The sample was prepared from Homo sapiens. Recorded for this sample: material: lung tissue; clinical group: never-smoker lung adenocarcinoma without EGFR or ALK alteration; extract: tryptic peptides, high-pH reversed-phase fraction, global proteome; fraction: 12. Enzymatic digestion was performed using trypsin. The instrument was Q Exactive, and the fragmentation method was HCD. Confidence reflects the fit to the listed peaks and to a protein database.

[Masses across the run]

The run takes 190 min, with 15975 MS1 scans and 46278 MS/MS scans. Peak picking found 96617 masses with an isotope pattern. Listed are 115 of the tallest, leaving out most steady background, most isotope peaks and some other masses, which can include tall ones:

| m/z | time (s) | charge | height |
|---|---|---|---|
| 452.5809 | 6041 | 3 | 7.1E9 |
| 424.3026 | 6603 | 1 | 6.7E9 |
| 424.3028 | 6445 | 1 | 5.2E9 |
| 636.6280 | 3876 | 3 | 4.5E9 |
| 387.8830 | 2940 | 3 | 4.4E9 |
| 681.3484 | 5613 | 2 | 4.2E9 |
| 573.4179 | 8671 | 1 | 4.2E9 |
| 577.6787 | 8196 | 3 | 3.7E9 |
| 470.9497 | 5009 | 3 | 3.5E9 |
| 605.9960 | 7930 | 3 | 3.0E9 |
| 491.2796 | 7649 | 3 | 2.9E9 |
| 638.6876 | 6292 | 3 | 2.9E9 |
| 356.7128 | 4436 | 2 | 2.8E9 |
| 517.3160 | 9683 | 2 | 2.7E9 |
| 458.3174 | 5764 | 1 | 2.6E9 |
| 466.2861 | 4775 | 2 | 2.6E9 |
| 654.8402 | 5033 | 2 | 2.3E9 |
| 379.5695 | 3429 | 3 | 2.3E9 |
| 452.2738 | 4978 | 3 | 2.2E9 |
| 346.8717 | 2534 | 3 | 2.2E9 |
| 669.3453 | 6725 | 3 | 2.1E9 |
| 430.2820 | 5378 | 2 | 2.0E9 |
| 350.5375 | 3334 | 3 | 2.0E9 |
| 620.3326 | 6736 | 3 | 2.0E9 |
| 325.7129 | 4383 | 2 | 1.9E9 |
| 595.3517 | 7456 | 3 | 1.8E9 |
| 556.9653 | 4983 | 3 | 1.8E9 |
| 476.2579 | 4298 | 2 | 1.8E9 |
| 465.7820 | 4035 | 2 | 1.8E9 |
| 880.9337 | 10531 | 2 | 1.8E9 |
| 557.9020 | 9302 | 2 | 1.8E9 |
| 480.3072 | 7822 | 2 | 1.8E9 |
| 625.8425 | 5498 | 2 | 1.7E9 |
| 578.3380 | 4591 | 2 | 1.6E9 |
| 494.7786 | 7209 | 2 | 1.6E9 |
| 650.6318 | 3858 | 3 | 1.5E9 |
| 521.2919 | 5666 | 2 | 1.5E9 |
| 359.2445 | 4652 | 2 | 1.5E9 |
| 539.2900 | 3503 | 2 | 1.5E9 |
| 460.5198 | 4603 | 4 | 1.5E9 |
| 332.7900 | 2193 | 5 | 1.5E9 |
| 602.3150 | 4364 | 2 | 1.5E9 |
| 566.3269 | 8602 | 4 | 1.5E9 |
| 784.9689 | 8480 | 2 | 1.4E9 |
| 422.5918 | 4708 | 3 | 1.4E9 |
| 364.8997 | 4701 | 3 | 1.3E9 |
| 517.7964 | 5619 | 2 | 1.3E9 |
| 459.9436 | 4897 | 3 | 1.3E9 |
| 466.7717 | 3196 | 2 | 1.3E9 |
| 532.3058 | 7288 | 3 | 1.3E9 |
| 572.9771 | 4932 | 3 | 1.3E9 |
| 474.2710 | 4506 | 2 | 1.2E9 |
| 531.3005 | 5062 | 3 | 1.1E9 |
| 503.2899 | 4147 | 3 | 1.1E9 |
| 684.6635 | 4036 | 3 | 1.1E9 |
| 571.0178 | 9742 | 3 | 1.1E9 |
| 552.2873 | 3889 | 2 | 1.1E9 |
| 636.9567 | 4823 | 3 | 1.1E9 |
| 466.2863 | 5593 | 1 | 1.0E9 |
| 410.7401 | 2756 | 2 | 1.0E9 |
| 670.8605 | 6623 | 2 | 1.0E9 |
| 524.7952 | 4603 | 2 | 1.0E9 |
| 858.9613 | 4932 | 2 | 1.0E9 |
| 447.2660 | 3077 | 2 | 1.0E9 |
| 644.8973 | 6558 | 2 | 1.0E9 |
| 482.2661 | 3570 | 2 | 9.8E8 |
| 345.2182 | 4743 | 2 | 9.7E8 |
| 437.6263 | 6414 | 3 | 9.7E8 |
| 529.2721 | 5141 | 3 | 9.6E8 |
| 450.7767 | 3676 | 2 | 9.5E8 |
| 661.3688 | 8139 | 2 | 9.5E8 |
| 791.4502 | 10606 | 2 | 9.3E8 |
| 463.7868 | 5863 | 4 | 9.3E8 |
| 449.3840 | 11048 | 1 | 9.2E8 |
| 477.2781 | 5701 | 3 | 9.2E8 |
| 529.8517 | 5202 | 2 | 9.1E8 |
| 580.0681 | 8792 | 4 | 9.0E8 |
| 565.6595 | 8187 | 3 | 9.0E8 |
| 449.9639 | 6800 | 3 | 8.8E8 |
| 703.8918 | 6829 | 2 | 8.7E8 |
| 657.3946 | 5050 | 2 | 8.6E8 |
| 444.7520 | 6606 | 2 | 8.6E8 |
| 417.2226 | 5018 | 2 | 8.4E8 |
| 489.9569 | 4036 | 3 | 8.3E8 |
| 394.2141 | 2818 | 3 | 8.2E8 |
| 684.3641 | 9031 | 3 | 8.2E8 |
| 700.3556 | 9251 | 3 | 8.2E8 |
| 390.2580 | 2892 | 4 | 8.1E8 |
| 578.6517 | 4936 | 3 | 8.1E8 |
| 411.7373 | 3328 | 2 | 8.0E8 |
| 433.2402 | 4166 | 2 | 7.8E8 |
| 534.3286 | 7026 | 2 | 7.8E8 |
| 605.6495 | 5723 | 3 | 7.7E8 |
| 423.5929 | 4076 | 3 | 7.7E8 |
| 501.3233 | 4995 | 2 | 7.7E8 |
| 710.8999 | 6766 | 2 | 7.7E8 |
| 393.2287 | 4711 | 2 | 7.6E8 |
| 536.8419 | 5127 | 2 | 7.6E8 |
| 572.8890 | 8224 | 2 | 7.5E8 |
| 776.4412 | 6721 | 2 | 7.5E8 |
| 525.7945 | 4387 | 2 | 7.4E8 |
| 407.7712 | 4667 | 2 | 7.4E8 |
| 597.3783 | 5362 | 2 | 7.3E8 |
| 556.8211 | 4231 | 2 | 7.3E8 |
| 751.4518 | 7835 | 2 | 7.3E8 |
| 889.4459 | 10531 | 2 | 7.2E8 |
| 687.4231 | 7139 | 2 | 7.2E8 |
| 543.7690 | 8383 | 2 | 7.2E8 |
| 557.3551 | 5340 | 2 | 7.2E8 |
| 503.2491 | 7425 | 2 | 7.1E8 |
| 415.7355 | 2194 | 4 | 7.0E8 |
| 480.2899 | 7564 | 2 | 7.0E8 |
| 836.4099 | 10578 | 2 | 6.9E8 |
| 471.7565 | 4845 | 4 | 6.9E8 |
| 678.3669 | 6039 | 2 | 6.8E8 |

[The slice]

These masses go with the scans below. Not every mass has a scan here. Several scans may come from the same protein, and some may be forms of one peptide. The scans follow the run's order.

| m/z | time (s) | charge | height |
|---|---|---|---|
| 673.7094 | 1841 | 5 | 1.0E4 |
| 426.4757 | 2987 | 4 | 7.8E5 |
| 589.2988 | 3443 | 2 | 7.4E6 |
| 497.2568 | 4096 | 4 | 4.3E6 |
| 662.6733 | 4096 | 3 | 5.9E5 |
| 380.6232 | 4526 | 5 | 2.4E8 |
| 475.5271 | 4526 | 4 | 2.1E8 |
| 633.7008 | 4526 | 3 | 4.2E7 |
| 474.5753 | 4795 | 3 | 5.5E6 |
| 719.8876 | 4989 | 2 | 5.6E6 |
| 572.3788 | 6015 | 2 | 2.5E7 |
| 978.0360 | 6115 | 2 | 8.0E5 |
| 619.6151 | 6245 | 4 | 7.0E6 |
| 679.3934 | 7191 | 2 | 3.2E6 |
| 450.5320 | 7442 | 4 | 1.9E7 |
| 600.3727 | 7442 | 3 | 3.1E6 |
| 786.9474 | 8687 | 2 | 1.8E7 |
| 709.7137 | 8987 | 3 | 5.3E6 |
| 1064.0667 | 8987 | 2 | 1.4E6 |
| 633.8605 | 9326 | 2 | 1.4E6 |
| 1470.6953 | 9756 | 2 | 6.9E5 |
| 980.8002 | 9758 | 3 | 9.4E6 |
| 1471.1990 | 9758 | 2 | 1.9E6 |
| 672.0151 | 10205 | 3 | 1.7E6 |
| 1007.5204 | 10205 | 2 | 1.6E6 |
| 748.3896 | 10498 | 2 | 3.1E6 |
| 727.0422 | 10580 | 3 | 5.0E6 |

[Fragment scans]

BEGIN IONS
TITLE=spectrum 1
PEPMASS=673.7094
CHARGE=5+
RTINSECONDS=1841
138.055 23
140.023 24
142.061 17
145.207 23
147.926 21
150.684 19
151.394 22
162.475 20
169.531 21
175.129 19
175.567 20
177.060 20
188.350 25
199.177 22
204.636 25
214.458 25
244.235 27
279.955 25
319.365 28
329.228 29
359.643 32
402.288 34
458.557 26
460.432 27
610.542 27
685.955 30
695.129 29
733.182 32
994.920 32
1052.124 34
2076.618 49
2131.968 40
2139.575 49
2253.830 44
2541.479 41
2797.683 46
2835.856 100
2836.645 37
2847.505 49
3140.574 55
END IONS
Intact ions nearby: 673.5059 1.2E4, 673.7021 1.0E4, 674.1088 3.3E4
Ranking: not identified

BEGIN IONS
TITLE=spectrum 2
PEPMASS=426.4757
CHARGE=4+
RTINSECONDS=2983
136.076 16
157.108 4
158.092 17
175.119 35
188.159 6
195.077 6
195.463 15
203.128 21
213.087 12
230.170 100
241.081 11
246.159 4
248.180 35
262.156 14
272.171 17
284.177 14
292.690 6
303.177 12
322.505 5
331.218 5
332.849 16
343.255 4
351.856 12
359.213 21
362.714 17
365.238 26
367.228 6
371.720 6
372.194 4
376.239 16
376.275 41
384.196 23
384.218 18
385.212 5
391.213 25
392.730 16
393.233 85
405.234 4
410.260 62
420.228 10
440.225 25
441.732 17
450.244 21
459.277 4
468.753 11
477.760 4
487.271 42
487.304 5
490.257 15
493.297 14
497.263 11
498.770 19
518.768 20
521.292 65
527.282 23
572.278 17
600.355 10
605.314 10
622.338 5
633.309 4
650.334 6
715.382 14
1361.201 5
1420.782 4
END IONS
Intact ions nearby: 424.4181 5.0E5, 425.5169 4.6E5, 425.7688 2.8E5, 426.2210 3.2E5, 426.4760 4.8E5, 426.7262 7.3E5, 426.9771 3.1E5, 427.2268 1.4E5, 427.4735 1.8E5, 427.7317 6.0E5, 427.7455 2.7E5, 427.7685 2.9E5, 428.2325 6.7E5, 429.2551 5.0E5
Ranking:
* (tmt)-YQEGPDAERRPR 99%
Peak identities: 230.17 = tag ion | 393.23 = b1 | 521.29 = b2 | 410.26 = y3-H2O | 175.12 = y1 | 365.24 = a1 | 527.28 = y9++ | 450.24 = y7++ | 518.77 = y9-NH3++ | 498.77 = y8++ | 384.22 = y6-NH3++ | 158.09 = y1-NH3 | 272.17 = y2 | 441.73 = y7-NH3++ | 136.08 = imm. Y | 392.73 = y6++ | 332.85 = y8+++ | 195.46 = y4+++ | 490.26 = y8-NH3++ | 493.30 = a2 | 284.18 = y4-NH3++ | 262.16 = y6+++ | 213.09 = int. PD | 351.86 = y9+++ | 650.33 = b3 | 292.69 = y4++ | 622.34 = a3 | 157.11 = y1-H2O | 633.31 = b3-NH3

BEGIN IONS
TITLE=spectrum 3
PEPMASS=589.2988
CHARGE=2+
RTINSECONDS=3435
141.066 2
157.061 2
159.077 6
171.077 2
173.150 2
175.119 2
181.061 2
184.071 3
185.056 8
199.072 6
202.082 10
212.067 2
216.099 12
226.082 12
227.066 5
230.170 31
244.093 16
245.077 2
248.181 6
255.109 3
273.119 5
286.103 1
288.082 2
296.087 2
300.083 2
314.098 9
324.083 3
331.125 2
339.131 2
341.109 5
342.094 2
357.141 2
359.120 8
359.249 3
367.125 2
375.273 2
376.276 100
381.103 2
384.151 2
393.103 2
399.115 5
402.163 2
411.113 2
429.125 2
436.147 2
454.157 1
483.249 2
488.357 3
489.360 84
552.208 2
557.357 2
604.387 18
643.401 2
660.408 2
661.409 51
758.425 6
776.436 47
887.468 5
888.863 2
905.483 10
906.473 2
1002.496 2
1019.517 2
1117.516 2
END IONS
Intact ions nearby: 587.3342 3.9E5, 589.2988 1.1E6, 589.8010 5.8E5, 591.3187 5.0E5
Ranking:
* ASNEDGDIK(tmt) 99%
Peak identities: 376.28 = y1 | 489.36 = y2 | 661.41 = y4 | 776.44 = y5 | 230.17 = tag ion | 604.39 = y3 | 244.09 = int. NE | 216.10 = int. NE-CO | 226.08 = int. NE-H2O | 905.48 = y6 | 202.08 = int. SN | 359.12 = int. NED | 758.43 = y5-H2O | 159.08 = b2 | 887.47 = y6-H2O | 227.07 = int. ED-H2O | 341.11 = int. NED-H2O | 273.12 = b3 | 255.11 = b3-H2O | 184.07 = int. SN-H2O | 359.25 = y1-NH3 | 1019.52 = y7 | 288.08 = int. DGD | 384.15 = b4-H2O | 141.07 = b2-H2O | 331.13 = int. SNE | 1002.50 = y7-NH3 | 245.08 = int. ED | 643.40 = y4-H2O | 402.16 = b4

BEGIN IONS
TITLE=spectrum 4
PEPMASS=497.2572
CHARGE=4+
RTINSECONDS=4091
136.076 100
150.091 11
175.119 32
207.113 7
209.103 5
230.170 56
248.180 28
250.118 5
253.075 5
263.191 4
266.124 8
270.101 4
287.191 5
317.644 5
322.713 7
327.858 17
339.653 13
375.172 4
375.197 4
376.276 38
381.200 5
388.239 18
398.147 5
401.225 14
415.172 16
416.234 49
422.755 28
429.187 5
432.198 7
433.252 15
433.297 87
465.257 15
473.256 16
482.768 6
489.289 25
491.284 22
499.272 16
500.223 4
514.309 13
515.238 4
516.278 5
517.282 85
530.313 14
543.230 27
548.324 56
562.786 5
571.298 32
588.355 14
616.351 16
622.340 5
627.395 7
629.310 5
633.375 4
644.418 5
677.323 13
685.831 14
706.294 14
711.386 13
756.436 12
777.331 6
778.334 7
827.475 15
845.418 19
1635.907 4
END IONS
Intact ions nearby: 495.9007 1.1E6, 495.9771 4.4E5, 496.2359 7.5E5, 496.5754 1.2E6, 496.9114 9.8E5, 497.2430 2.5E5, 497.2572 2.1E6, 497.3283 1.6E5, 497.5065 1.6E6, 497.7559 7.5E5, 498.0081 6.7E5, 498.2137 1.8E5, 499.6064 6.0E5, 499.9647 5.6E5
Ranking:
* (tmt)-GETVNDC(cam)HAEIISRR 99%
Peak identities: 517.28 = b3 | 230.17 = tag ion | 416.23 = b2 | 571.30 = y9++ | 175.12 = y1 | 422.76 = y7++ | 489.29 = a3 | 491.28 = y8++ | 845.42 = b6 | 388.24 = a2 | 327.86 = y8+++ | 616.35 = b4 | 499.27 = b3-H2O | 827.48 = y7-NH3 | 401.23 = y3-NH3 | 685.83 = y11++ | 588.36 = a4 | 677.32 = y11-NH3++ | 514.31 = y4-NH3 | 756.44 = y6-NH3 | 322.71 = y5++ | 627.40 = y5-NH3 | 482.77 = y8-NH3++ | 644.42 = y5 | 287.19 = b1 | 562.79 = y9-NH3++ | 381.20 = y9+++ | 209.10 = int. HA

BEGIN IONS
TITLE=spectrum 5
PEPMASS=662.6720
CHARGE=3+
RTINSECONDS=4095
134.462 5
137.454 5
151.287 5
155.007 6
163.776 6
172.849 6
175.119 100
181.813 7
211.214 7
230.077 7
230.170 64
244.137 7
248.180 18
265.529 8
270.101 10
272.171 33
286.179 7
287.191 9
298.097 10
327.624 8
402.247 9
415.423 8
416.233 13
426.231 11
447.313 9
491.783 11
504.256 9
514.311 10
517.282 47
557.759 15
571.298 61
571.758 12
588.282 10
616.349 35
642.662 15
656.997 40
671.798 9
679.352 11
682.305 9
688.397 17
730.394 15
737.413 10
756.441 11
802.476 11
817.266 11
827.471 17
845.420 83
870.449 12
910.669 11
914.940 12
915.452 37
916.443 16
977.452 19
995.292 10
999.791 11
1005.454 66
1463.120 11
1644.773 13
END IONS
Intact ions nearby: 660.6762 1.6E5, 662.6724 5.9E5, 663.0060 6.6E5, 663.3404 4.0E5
Same neutral mass as scan 4, in a different charge state and at about the same time. Shared peaks include that scan's b1, b2, b3, b4, b6, y1 and y9++.
Ranking:
* (tmt)-GETVNDC(cam)HAEIISRR 99%
Peak identities: 175.12 = y1 | 845.42 = b6 | 1005.45 = b7 | 230.17 = tag ion | 571.30 = y9++ | 517.28 = b3 | 657.00 = parent-NH3+++ | 616.35 = b4 | 977.45 = a7 | 827.47 = y7-NH3 | 730.39 = b5 | 416.23 = b2 | 571.76 = b8++ | 756.44 = y6-NH3 | 514.31 = y4-NH3 | 270.10 = int. C(cam)H-CO | 298.10 = int. C(cam)H | 287.19 = b1 | 671.80 = b10++ | 230.08 = int. ND

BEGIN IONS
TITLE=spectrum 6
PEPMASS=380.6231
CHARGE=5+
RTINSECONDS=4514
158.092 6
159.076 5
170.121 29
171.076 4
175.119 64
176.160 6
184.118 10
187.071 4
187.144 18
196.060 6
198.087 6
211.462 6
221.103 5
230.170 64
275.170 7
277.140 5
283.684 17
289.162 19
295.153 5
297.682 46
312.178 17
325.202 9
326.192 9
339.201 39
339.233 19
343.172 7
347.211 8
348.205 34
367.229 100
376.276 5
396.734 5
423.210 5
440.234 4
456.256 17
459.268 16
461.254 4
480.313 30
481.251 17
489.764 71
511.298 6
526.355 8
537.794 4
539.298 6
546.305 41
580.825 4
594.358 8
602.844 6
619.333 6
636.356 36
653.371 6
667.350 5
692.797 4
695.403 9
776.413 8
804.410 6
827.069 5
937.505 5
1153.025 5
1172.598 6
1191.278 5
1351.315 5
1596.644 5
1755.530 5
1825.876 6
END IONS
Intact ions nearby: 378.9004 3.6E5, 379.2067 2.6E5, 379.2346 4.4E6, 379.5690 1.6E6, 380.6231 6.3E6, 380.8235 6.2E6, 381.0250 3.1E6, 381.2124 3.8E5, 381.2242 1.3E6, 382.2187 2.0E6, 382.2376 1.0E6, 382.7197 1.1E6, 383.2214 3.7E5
Ranking:
* (tmt)-HLNTLLGERPVQHR 99%
Peak identities: 367.23 = b1 | 489.76 = y8++ | 230.17 = tag ion | 175.12 = y1 | 297.68 = b3++ | 546.31 = y9++ | 339.20 = b4-H2O++ | 636.36 = y5 | 348.21 = b4++ | 480.31 = b2 | 339.23 = a1 | 456.26 = int. LGER | 481.25 = y8-NH3++ | 312.18 = y2 | 184.12 = b1++ | 695.40 = b4 | 594.36 = b3 | 343.17 = int. GER | 653.37 = y11++ | 619.33 = y5-NH3 | 158.09 = y1-NH3 | 602.84 = y10++ | 423.21 = y3-NH3 | 396.73 = y6++ | 295.15 = y2-NH3 | 159.08 = int. GE-CO | 440.23 = y3 | 187.07 = int. GE | 461.25 = y7++ | 537.79 = y9-NH3++

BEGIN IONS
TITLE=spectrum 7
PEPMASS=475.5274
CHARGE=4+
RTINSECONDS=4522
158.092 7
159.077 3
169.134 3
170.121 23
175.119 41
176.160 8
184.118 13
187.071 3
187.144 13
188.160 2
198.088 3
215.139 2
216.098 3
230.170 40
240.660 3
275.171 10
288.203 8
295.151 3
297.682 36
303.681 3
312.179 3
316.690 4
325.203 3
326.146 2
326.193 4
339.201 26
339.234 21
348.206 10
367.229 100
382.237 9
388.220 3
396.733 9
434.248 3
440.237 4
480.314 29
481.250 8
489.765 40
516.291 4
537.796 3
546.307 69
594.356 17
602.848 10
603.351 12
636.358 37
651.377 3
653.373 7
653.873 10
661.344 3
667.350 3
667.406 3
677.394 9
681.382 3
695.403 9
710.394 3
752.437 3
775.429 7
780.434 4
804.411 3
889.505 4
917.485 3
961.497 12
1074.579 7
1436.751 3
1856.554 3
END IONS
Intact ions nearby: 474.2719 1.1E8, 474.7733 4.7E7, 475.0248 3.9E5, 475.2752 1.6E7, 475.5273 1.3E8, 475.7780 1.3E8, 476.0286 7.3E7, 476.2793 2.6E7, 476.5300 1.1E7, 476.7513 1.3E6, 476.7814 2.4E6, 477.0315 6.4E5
The same neutral mass as scan 6, in a different charge state and at about the same time. The peaks in common include scan 6's y2, y3, y5, y6++, y8++, y9++, y10++ and y11++.
Ranking:
* (tmt)-HLNTLLGERPVQHR 99%
Peak identities: 367.23 = b1 | 546.31 = y9++ | 175.12 = y1 | 489.77 = y8++ | 230.17 = tag ion | 636.36 = y5 | 297.68 = b3++ | 480.31 = b2 | 339.20 = b4-H2O++ | 339.23 = a1 | 594.36 = b3 | 187.14 = int. TL-CO | 184.12 = b1++ | 603.35 = y10++ isotope | 961.50 = y8-NH3 | 602.85 = y10++ | 348.21 = b4++ | 653.87 = y11++ isotope | 695.40 = b4 | 396.73 = y6++ | 677.39 = b4-H2O | 481.25 = y8-NH3++ | 1074.58 = y9-NH3 | 158.09 = y1-NH3 | 653.37 = y11++ | 775.43 = y6-NH3 | 440.24 = y3 | 159.08 = int. GE-CO | 537.80 = y9-NH3++ | 216.10 = int. NT | 187.07 = int. GE | 198.09 = int. NT-H2O | 710.39 = y12++ | 667.41 = a4 | 312.18 = y2 | 388.22 = y6-NH3++ | 240.66 = b2++ | 295.15 = y2-NH3 | 215.14 = int. TL

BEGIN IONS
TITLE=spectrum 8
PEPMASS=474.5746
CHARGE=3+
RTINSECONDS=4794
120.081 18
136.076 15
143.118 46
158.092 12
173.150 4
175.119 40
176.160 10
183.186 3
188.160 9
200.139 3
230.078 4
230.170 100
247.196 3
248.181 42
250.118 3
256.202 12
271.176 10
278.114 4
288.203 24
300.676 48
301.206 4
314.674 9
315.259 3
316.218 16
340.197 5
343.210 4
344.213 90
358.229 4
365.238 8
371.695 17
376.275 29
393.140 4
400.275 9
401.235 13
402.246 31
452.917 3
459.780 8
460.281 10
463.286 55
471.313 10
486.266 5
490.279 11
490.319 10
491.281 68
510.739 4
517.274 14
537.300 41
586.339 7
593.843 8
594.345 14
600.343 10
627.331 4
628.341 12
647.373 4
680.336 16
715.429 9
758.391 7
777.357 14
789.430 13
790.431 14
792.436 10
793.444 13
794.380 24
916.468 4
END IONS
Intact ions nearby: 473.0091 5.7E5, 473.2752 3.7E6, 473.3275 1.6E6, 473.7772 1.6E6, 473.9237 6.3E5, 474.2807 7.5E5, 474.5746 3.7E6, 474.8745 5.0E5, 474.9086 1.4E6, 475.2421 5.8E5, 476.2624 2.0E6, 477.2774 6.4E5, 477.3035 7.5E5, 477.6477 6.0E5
Ranking:
* (tmt)-NFHNYDNLR 99%
Peak identities: 230.17 = tag ion | 344.21 = b1 | 491.28 = b2 | 463.29 = a2 | 175.12 = y1 | 402.25 = y3 | 288.20 = y2 | 794.38 = y6 | 120.08 = imm. F | 371.70 = b4++ | 680.34 = y5 | 316.22 = a1 | 136.08 = imm. Y | 517.27 = y4 | 777.36 = y6-NH3 | 158.09 = y1-NH3 | 628.34 = b3 | 600.34 = a3 | 271.18 = y2-NH3 | 314.67 = b3++ | 230.08 = int. DN | 393.14 = int. NYD | 510.74 = b6++ | 278.11 = int. NY | 250.12 = int. NY-CO

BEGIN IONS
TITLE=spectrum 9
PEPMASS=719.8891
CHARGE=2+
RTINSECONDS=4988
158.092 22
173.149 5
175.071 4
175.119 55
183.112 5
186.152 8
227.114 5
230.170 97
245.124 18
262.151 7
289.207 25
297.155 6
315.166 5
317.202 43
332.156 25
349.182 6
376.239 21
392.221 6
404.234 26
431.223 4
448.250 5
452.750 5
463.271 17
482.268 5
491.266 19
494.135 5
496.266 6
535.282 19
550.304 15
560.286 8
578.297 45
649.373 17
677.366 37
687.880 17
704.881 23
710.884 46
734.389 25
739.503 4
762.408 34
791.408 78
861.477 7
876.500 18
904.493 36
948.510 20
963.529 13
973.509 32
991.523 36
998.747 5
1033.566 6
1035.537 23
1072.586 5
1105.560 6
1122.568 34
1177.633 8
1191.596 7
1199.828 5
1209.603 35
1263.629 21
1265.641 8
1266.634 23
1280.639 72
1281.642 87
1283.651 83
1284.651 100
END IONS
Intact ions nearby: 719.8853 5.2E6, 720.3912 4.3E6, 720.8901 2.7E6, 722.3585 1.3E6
Ranking:
* (tmt)-SSSSVGGLSVSSR 99%
Peak identities: 230.17 = tag ion | 791.41 = b7 | 175.12 = y1 | 710.88 = parent-H2O++ | 578.30 = b4 | 317.20 = b1 | 677.37 = b5 | 904.49 = b8 | 991.52 = b9 | 1122.57 = y12 | 762.41 = y8 | 973.51 = b9-H2O | 404.23 = b2 | 289.21 = a1 | 734.39 = b6 | 332.16 = y3-NH3 | 1035.54 = y11 | 158.09 = y1-NH3 | 376.24 = a2 | 948.51 = y10 | 535.28 = y5 | 491.27 = b3 | 245.12 = y2-NH3 | 876.50 = a8 | 463.27 = a3 | 649.37 = a5 | 550.30 = a4 | 963.53 = a9 | 1177.63 = b11 | 560.29 = b4-H2O | 262.15 = y2 | 861.48 = y9 | 349.18 = y3 | 1072.59 = b10-H2O | 315.17 = int. GGLS | 448.25 = y4 | 431.22 = y4-NH3 | 175.07 = int. SS

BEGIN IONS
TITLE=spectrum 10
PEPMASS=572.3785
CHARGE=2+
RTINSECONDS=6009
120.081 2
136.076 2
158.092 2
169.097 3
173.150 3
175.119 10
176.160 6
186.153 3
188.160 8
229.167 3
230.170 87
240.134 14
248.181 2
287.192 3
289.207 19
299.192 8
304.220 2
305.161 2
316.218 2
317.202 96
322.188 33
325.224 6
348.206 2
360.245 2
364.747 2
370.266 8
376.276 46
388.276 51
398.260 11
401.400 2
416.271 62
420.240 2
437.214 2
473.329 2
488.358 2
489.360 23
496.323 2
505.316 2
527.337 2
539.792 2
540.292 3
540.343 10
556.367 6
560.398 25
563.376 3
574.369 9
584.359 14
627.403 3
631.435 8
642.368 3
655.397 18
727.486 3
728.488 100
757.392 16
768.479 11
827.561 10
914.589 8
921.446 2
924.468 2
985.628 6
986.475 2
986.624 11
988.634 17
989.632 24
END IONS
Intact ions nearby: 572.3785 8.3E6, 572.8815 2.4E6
Ranking:
* (tmt)-SVPAALK(tmt) 99%
Peak identities: 728.49 = y5 | 317.20 = b1 | 230.17 = tag ion | 416.27 = b2 | 388.28 = a2 | 376.28 = y1 | 560.40 = y3 | 489.36 = y2 | 289.21 = a1 | 655.40 = b5 | 240.13 = int. PAA | 584.36 = b4 | 398.26 = b2-H2O | 768.48 = b6 | 827.56 = y6 | 631.44 = y4 | 556.37 = a4 | 169.10 = int. PA | 627.40 = a5 | 563.38 = parent-H2O++ | 316.22 = y4++ | 364.75 = y5++

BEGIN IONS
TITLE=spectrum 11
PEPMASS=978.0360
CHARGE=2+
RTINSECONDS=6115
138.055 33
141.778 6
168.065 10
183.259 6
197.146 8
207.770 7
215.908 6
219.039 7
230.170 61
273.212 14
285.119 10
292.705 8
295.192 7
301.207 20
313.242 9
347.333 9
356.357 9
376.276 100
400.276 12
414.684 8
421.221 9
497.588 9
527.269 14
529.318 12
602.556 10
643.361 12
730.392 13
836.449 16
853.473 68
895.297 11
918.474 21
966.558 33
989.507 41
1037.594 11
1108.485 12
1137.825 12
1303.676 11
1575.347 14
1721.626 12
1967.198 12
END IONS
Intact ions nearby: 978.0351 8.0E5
Ranking:
* (tmt)-AVENSSTAIGIRC(triox)K(tmt) 90%
Peak identities: 376.28 = y1 | 853.47 = y5 | 230.17 = tag ion | 989.51 = b8 | 966.56 = y6 | 918.47 = b7 | 301.21 = b1 | 836.45 = y5-NH3 | 527.27 = y2 | 273.21 = a1 | 730.39 = b5 | 529.32 = b3 | 400.28 = b2 | 643.36 = b4 | 1037.59 = y7

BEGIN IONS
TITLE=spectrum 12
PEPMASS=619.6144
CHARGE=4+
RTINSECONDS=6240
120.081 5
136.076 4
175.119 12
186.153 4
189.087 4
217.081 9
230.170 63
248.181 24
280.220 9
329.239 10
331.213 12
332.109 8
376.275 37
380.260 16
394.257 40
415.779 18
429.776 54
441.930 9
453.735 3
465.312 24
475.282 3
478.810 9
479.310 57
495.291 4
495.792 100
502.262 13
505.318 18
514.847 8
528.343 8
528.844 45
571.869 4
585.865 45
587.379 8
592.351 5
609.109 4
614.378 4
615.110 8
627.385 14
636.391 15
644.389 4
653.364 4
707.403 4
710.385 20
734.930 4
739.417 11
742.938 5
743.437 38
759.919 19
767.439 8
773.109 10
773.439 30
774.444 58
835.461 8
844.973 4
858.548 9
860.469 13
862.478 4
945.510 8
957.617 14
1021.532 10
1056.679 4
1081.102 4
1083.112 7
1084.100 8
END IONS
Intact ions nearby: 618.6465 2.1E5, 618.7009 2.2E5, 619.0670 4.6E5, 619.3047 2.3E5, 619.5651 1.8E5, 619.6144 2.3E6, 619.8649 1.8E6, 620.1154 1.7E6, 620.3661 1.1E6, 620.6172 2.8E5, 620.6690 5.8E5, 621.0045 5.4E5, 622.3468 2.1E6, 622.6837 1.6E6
Ranking:
* (tmt)-K(tmt)AEAVVNTVDISEREK(tmt) 99%
Peak identities: 495.79 = y6++ | 230.17 = tag ion | 479.31 = b5++ | 429.78 = b4++ | 528.84 = b6++ | 585.87 = b7++ | 394.26 = b3++ | 743.44 = b10++ | 376.28 = y1 | 773.44 = y4-NH3 | 710.39 = y10++ | 759.92 = y11++ | 505.32 = y2 | 636.39 = b8++ | 627.39 = b8-H2O++ | 957.62 = b5 | 860.47 = y5-NH3 | 331.21 = y3++ | 858.55 = b4 | 217.08 = int. SE | 615.11 = parent-H2O++++ | 1056.68 = b6 | 189.09 = int. SE-CO | 844.97 = y13++ | 644.39 = y3-NH3 | 734.93 = b10-NH3++ | 653.36 = y9++

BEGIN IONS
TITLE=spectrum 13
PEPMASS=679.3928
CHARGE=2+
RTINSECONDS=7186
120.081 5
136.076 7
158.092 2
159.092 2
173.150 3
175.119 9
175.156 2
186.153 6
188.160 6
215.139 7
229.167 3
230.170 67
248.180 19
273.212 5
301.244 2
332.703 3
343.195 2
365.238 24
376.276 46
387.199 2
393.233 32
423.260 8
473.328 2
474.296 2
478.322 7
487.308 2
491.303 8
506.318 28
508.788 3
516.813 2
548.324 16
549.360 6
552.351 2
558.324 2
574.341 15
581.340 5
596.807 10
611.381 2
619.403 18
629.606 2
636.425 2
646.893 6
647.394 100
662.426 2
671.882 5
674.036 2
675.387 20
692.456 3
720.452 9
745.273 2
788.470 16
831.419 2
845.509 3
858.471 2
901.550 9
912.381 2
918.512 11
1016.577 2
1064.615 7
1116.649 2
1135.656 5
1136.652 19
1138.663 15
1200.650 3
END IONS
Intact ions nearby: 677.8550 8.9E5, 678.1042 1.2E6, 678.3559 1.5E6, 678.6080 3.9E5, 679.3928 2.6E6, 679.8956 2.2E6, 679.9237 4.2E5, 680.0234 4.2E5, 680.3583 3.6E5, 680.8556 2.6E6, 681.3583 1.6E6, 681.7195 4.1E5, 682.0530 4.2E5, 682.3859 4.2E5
Ranking:
* (tmt)-YLLTM(ox)DK(tmt) 80%
Peak identities: 647.39 = parent-CH4SO++ | 230.17 = tag ion | 376.28 = y1 | 393.23 = b1 | 506.32 = b2 | 365.24 = a1 | 675.39 = y4-CH4SO | 619.40 = b3 | 788.47 = y5-CH4SO | 574.34 = y3-CH4SO | 918.51 = b6-CH4SO | 720.45 = b4 | 901.55 = y6-CH4SO | 491.30 = y2 | 478.32 = a2 | 136.08 = imm. Y | 692.46 = a4

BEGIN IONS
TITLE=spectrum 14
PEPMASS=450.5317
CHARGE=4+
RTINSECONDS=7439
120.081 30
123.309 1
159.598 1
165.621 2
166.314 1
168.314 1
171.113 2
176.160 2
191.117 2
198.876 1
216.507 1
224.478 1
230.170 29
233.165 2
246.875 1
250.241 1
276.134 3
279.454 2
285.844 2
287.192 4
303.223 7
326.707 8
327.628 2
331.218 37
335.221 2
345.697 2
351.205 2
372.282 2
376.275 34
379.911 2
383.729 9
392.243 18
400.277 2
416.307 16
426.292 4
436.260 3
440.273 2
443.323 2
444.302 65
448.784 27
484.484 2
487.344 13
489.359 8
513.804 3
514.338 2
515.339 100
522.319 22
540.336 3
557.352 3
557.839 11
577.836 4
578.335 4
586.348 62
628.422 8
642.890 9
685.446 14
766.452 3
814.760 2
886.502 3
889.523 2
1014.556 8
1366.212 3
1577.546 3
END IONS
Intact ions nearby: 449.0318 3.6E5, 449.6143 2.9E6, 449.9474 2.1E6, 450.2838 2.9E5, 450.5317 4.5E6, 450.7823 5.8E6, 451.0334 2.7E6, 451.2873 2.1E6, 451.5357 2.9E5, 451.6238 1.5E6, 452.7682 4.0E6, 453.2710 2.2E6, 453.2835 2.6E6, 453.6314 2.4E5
Ranking:
* (tmt)-TLALGAFLNHRK(tmt) 99%
Peak identities: 515.34 = b3 | 444.30 = b2 | 586.35 = y8++ | 331.22 = b1 | 376.28 = y1 | 120.08 = imm. F | 230.17 = tag ion | 448.78 = y5++ | 522.32 = y6++ | 392.24 = y4++ | 416.31 = a2 | 685.45 = b5 | 487.34 = a3 | 557.84 = y7++ | 642.89 = y9++ | 383.73 = y4-NH3++ | 326.71 = y3-NH3++ | 628.42 = b4 | 303.22 = a1 | 578.34 = y8-NH3++ isotope | 426.29 = b2-H2O | 577.84 = y8-NH3++ | 766.45 = y4-NH3 | 276.13 = int. GAF | 513.80 = y6-NH3++ | 335.22 = y3++ | 440.27 = y5-NH3++ | 171.11 = int. LG

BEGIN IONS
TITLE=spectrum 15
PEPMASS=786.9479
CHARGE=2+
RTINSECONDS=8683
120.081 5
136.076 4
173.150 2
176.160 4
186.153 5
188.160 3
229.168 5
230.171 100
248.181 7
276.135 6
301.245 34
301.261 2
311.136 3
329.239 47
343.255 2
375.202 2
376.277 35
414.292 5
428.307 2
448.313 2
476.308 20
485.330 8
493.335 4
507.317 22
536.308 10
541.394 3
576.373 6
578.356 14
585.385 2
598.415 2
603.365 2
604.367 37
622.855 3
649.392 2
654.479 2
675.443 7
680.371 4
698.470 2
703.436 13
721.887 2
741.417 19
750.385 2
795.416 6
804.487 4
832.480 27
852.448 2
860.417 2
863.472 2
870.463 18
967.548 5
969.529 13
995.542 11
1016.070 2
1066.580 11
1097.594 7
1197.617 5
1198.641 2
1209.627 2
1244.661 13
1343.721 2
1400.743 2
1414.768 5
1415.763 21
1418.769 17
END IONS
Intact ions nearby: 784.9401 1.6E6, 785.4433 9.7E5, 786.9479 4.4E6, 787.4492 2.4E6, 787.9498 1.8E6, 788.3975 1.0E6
Ranking:
* (tmt)-VFQVEYAMK(tmt) 99%
Peak identities: 230.17 = tag ion | 329.24 = b1 | 604.37 = b3 | 376.28 = y1 | 301.25 = a1 | 832.48 = b5 | 507.32 = y2 | 476.31 = b2 | 741.42 = y4 | 870.46 = y5 | 578.36 = y3 | 1244.66 = y8 | 969.53 = y6 | 703.44 = b4 | 995.54 = b6 | 1066.58 = b7 | 675.44 = a4 | 1097.59 = y7 | 576.37 = a3 | 276.14 = int. FQ | 967.55 = a6 | 1197.62 = b8 | 120.08 = imm. F | 136.08 = imm. Y | 804.49 = a5 | 448.31 = a2 | 375.20 = int. FQV | 852.45 = y5-H2O

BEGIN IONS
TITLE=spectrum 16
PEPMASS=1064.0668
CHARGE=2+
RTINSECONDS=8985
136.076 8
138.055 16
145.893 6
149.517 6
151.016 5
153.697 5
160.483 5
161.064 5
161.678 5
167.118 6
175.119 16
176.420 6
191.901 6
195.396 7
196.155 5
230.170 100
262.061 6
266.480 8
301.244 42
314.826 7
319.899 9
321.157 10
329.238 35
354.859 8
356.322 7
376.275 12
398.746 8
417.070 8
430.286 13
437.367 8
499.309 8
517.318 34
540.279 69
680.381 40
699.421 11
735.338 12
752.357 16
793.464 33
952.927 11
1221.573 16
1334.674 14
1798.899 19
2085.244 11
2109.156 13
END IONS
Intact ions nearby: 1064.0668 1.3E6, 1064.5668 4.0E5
Ranking:
* (tmt)-VTSYIINNLQPDTTYR 99%
Peak identities: 230.17 = tag ion | 540.28 = y4 | 301.24 = a1 | 680.38 = b4 | 329.24 = b1 | 517.32 = b3 | 793.46 = b5 | 1798.90 = y15 | 752.36 = y6 | 175.12 = y1 | 1221.57 = y10 | 1334.67 = y11 | 430.29 = b2 | 735.34 = y6-NH3 | 321.16 = y2-NH3 | 499.31 = b3-H2O | 136.08 = imm. Y

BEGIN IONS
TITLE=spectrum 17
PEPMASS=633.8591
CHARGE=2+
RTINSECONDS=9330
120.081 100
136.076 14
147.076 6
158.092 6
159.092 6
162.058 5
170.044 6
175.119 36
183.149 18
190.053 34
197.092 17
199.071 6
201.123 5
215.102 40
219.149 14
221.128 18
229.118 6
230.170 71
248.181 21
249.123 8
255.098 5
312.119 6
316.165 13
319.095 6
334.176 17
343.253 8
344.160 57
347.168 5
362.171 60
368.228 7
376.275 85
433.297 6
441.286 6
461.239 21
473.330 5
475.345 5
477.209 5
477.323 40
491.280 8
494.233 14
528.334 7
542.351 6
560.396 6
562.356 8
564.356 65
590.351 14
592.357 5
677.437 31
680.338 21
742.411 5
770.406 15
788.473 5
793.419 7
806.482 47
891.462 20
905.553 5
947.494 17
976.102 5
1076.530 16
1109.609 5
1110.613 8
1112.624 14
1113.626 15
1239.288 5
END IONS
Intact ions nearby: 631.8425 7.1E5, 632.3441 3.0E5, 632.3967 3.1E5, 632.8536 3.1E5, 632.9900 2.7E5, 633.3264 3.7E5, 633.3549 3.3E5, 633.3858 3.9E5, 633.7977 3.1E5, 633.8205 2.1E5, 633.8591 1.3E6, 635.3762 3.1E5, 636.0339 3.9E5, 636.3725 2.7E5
Ranking:
* (ac)-ATFVELSTK(tmt) 99%
Peak identities: 120.08 = imm. F | 376.28 = y1 | 230.17 = tag ion | 564.36 = y3 | 362.17 = b3 | 344.16 = b3-H2O | 806.48 = y5 | 477.32 = y2 | 215.10 = b2 | 677.44 = y4 | 461.24 = b4 | 221.13 = int. TF-CO | 334.18 = a3 | 197.09 = b2-H2O | 249.12 = int. TF | 229.12 = int. VE | 788.47 = y5-H2O | 905.55 = y6 | 201.12 = int. LS

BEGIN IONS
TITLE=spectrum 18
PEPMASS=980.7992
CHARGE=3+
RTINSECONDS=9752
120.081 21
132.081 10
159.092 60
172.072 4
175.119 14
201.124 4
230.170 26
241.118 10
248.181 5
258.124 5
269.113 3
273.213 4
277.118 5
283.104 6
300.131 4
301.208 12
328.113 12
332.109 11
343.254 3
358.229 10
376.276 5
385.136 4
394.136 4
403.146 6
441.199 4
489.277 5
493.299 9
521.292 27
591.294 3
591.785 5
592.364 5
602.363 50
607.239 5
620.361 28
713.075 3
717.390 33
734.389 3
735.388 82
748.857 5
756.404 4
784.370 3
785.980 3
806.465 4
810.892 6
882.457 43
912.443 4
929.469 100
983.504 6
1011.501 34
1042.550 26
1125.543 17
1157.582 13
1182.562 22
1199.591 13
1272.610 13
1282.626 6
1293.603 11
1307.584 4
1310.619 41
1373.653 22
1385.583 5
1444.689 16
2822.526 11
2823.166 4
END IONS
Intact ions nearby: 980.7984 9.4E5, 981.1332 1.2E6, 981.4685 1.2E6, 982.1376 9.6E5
Ranking:
* (tmt)-AGYVDFENGQWATDDIPDDLNSIR 99%
Peak identities: 929.47 = y8 | 735.39 = b5 | 159.09 = imm. W | 602.36 = y5 | 882.46 = b6 | 1310.62 = b10 | 1011.50 = b7 | 717.39 = y6 | 620.36 = b4 | 521.29 = b3 | 1042.55 = y9 | 230.17 = tag ion | 1373.65 = y12 | 1182.56 = b9 | 120.08 = imm. F | 1125.54 = b8 | 1444.69 = y13 | 175.12 = y1 | 1157.58 = y10 | 1272.61 = y11 | 301.21 = b1 | 328.11 = int. PDD | 1293.60 = b10-NH3 | 332.11 = int. TDD | 358.23 = b2 | 493.30 = a3 | 983.50 = a7 | 403.15 = int. ATDD | 1282.63 = a10 | 489.28 = y4 | 258.12 = int. WA | 592.36 = a4 | 277.12 = int. FE | 441.20 = int. DDIP | 172.07 = int. NG | 300.13 = int. NGQ | 912.44 = y8-NH3 | 273.21 = a1 | 201.12 = int. SI

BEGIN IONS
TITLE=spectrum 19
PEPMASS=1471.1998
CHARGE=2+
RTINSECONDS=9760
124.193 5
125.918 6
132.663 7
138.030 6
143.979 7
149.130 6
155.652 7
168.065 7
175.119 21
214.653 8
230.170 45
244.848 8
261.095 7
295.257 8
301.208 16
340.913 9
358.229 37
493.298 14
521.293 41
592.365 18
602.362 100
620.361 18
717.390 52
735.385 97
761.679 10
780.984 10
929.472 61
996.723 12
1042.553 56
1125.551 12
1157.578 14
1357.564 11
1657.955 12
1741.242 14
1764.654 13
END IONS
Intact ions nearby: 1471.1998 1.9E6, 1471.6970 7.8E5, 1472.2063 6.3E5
Ranking:
* (tmt)-AGYVDFENGQWATDDIPDDLNSIR as its M+1 isotope 98%
Peak identities: 602.36 = y5 | 735.39 = b5 | 929.47 = y8 | 1042.55 = y9 | 717.39 = y6 | 230.17 = tag ion | 521.29 = b3 | 358.23 = b2 | 175.12 = y1 | 620.36 = b4 | 592.37 = a4 | 301.21 = b1 | 493.30 = a3 | 1157.58 = y10 | 1125.55 = b8

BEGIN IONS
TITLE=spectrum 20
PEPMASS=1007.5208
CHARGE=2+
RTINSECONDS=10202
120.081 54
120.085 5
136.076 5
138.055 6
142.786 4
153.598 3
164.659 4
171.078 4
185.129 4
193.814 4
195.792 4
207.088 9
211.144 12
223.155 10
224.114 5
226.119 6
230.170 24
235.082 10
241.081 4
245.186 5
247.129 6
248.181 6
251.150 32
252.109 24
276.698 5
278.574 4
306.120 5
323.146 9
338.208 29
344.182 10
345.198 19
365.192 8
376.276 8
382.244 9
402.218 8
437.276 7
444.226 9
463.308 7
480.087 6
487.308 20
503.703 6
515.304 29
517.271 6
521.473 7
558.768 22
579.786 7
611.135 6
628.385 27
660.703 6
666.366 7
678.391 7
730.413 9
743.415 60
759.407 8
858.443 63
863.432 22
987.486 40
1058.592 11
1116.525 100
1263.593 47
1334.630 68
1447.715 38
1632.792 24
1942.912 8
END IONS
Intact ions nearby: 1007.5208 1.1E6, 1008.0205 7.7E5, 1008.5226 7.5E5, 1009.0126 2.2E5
Ranking:
* (tmt)-DGLLDDEEFALANHLI 99%
Peak identities: 1116.53 = b8 | 1334.63 = b10 | 858.44 = b6 | 743.42 = b5 | 120.08 = imm. F | 1263.59 = b9 | 987.49 = b7 | 1447.72 = b11 | 251.15 = int. HL | 515.30 = b3 | 628.39 = b4 | 252.11 = int. NH | 230.17 = tag ion | 1632.79 = b13 | 487.31 = a3 | 345.20 = b1 | 223.16 = int. HL-CO | 323.15 = int. ANH | 382.24 = y3 | 402.22 = b2 | 365.19 = int. NHL | 224.11 = int. NH-CO | 245.19 = y2 | 185.13 = int. AL

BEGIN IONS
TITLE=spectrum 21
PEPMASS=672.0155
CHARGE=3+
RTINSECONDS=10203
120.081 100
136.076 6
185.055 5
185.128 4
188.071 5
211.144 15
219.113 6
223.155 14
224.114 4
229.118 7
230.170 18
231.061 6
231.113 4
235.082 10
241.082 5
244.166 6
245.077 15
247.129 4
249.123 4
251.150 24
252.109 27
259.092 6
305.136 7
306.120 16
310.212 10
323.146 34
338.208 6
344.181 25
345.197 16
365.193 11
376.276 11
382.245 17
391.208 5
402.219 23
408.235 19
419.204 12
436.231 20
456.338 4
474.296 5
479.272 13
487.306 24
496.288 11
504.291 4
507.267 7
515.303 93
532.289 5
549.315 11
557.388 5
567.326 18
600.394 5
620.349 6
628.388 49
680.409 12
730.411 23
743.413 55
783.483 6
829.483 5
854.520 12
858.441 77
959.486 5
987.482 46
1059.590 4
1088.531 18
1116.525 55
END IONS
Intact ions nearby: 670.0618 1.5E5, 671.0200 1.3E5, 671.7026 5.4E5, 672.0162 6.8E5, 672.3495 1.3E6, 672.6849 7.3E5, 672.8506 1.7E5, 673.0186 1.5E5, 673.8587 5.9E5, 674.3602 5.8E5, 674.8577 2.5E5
The same neutral mass as scan 20, at another charge and at about the same time. Shared peaks include scan 20's b2, b3, b4, b5, b6, b7, b8 and y3.
Ranking:
* (tmt)-DGLLDDEEFALANHLI 99%
Peak identities: 120.08 = imm. F | 515.30 = b3 | 858.44 = b6 | 1116.53 = b8 | 743.41 = b5 | 628.39 = b4 | 987.48 = b7 | 323.15 = int. ANH | 252.11 = int. NH | 251.15 = int. HL | 487.31 = a3 | 402.22 = b2 | 436.23 = int. LANH | 230.17 = tag ion | 567.33 = y5 | 1088.53 = a8 | 382.25 = y3 | 345.20 = b1 | 245.08 = int. DE | 223.16 = int. HL-CO | 680.41 = y6 | 365.19 = int. NHL | 496.29 = y4 | 229.12 = int. LD | 231.06 = int. DD | 259.09 = int. EE | 219.11 = int. FA | 600.39 = a4 | 241.08 = int. EE-H2O | 959.49 = a7 | 224.11 = int. NH-CO | 185.13 = int. AL

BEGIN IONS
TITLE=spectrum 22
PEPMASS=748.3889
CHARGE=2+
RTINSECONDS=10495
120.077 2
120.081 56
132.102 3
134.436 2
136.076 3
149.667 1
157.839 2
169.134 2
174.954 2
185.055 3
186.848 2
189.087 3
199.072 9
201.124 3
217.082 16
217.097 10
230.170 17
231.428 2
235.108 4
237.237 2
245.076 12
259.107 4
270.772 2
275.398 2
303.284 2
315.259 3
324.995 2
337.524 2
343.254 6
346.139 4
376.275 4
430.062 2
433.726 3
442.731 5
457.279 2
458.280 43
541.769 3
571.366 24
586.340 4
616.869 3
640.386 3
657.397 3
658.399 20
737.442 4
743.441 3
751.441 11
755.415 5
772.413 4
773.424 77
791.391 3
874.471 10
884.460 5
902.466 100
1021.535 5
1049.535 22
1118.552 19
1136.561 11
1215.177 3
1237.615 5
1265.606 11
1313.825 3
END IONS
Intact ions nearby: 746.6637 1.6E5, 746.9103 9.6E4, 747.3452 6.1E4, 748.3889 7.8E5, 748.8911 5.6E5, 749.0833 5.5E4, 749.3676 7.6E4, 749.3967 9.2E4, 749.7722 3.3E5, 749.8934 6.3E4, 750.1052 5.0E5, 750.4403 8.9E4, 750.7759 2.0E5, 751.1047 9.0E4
Ranking:
* (tmt)-LDISDEFSEVI 99%
Peak identities: 902.47 = b6 | 773.42 = b5 | 120.08 = imm. F | 458.28 = b2 | 571.37 = b3 | 1049.54 = b7 | 658.40 = b4 | 1118.55 = b8-H2O | 230.17 = tag ion | 217.08 = int. SE | 245.08 = int. DE | 1136.56 = b8 | 1265.61 = b9 | 217.10 = int. FS-H2O | 874.47 = a6 | 199.07 = int. SE-H2O | 343.25 = b1 | 884.46 = b6-H2O | 755.42 = b5-H2O | 1021.54 = a7 | 1237.62 = a9 | 235.11 = int. FS | 640.39 = b4-H2O | 201.12 = int. IS | 132.10 = y1 | 189.09 = int. SE-CO | 315.26 = a1

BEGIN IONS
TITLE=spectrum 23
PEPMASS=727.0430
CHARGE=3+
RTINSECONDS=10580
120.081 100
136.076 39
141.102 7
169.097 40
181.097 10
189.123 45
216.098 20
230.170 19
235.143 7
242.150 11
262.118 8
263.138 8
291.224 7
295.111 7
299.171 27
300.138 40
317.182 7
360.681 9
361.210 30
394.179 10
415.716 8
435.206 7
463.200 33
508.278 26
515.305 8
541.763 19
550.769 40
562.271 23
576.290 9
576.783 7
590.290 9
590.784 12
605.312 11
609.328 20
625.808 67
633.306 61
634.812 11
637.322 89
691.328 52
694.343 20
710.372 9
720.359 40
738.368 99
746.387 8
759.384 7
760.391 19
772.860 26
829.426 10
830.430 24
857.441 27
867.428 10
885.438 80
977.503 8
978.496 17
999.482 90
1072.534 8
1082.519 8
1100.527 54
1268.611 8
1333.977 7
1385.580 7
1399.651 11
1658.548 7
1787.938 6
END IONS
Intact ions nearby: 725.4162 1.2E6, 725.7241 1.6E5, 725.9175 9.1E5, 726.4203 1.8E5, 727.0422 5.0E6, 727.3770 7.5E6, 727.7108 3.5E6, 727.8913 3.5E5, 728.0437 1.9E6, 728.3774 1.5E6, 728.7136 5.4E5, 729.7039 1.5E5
Ranking: no confident match

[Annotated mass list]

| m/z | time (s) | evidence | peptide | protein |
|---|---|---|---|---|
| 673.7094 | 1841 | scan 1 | unknown | - |
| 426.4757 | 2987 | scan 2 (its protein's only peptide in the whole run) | (tmt)-YQEGPDAERRPR | GPSM1 (rests on one peptide) |
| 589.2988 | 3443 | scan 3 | ASNEDGDIK(tmt) | UBA2 |
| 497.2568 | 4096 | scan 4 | (tmt)-GETVNDC(cam)HAEIISRR | ADAR |
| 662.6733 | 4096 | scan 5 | (tmt)-GETVNDC(cam)HAEIISRR | ADAR |
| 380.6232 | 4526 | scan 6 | (tmt)-HLNTLLGERPVQHR | CAPG |
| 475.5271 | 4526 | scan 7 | (tmt)-HLNTLLGERPVQHR | CAPG |
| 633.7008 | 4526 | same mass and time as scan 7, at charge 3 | (tmt)-HLNTLLGERPVQHR | CAPG |
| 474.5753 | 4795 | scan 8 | (tmt)-NFHNYDNLR | GLS (or a close relative) |
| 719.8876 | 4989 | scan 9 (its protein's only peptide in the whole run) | (tmt)-SSSSVGGLSVSSR | DOCK2 (rests on one peptide) |
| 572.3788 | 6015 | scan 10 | (tmt)-SVPAALK(tmt) | FNDC3A |
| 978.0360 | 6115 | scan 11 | (tmt)-AVENSSTAIGIRC(triox)K(tmt) | PSMA3 |
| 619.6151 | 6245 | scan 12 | (tmt)-K(tmt)AEAVVNTVDISEREK(tmt) | FTSJ3 |
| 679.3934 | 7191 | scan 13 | (tmt)-YLLTM(ox)DK(tmt) (uncertain) | UBA2, if the peptide is right |
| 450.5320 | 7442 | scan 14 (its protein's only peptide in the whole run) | (tmt)-TLALGAFLNHRK(tmt) | TOMM40 (rests on one peptide) |
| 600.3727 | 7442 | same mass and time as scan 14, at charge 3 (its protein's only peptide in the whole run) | (tmt)-TLALGAFLNHRK(tmt) | TOMM40 (rests on one peptide) |
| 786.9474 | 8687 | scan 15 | (tmt)-VFQVEYAMK(tmt) | PSMA3 |
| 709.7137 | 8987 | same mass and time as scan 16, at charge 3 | (tmt)-VTSYIINNLQPDTTYR | FNDC3A |
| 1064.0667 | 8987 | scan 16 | (tmt)-VTSYIINNLQPDTTYR | FNDC3A |
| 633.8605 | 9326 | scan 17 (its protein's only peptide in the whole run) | (ac)-ATFVELSTK(tmt) | AKR1B10 (or a close relative) (rests on one peptide) |
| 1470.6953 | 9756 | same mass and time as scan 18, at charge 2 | (tmt)-AGYVDFENGQWATDDIPDDLNSIR | ADAR |
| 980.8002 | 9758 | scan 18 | (tmt)-AGYVDFENGQWATDDIPDDLNSIR | ADAR |
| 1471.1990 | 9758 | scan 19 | (tmt)-AGYVDFENGQWATDDIPDDLNSIR as its M+1 isotope | ADAR |
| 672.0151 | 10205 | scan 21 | (tmt)-DGLLDDEEFALANHLI | EHD1 |
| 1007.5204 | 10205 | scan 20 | (tmt)-DGLLDDEEFALANHLI | EHD1 |
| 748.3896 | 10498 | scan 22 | (tmt)-LDISDEFSEVI | EHD1 (or a close relative) |
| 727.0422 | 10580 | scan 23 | unknown | - |

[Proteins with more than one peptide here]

- Scans 4, 5, 18 and 19: 2 peptides of Double-stranded RNA-specific adenosine deaminase (ADAR, P55265). These scans cover residues 444-467 and 903-917 of its 1226 residues.
- Scans 10 and 16: 2 peptides of Fibronectin type-III domain-containing protein 3A (FNDC3A, Q9Y2H6). These scans cover residues 910-925 and 1045-1051 of its 1198 residues.
- Scans 11 and 15: 2 peptides of Proteasome subunit alpha type-3 (PSMA3, P25788). These scans cover residues 21-43 of its 255 residues.
- Scans 20, 21 and 22: 2 peptides of EH domain-containing protein 1 (EHD1, Q9H4M9). These scans cover residues 194-204 and 493-508 of its 534 residues. 1 of the peptides could also come from a close relative.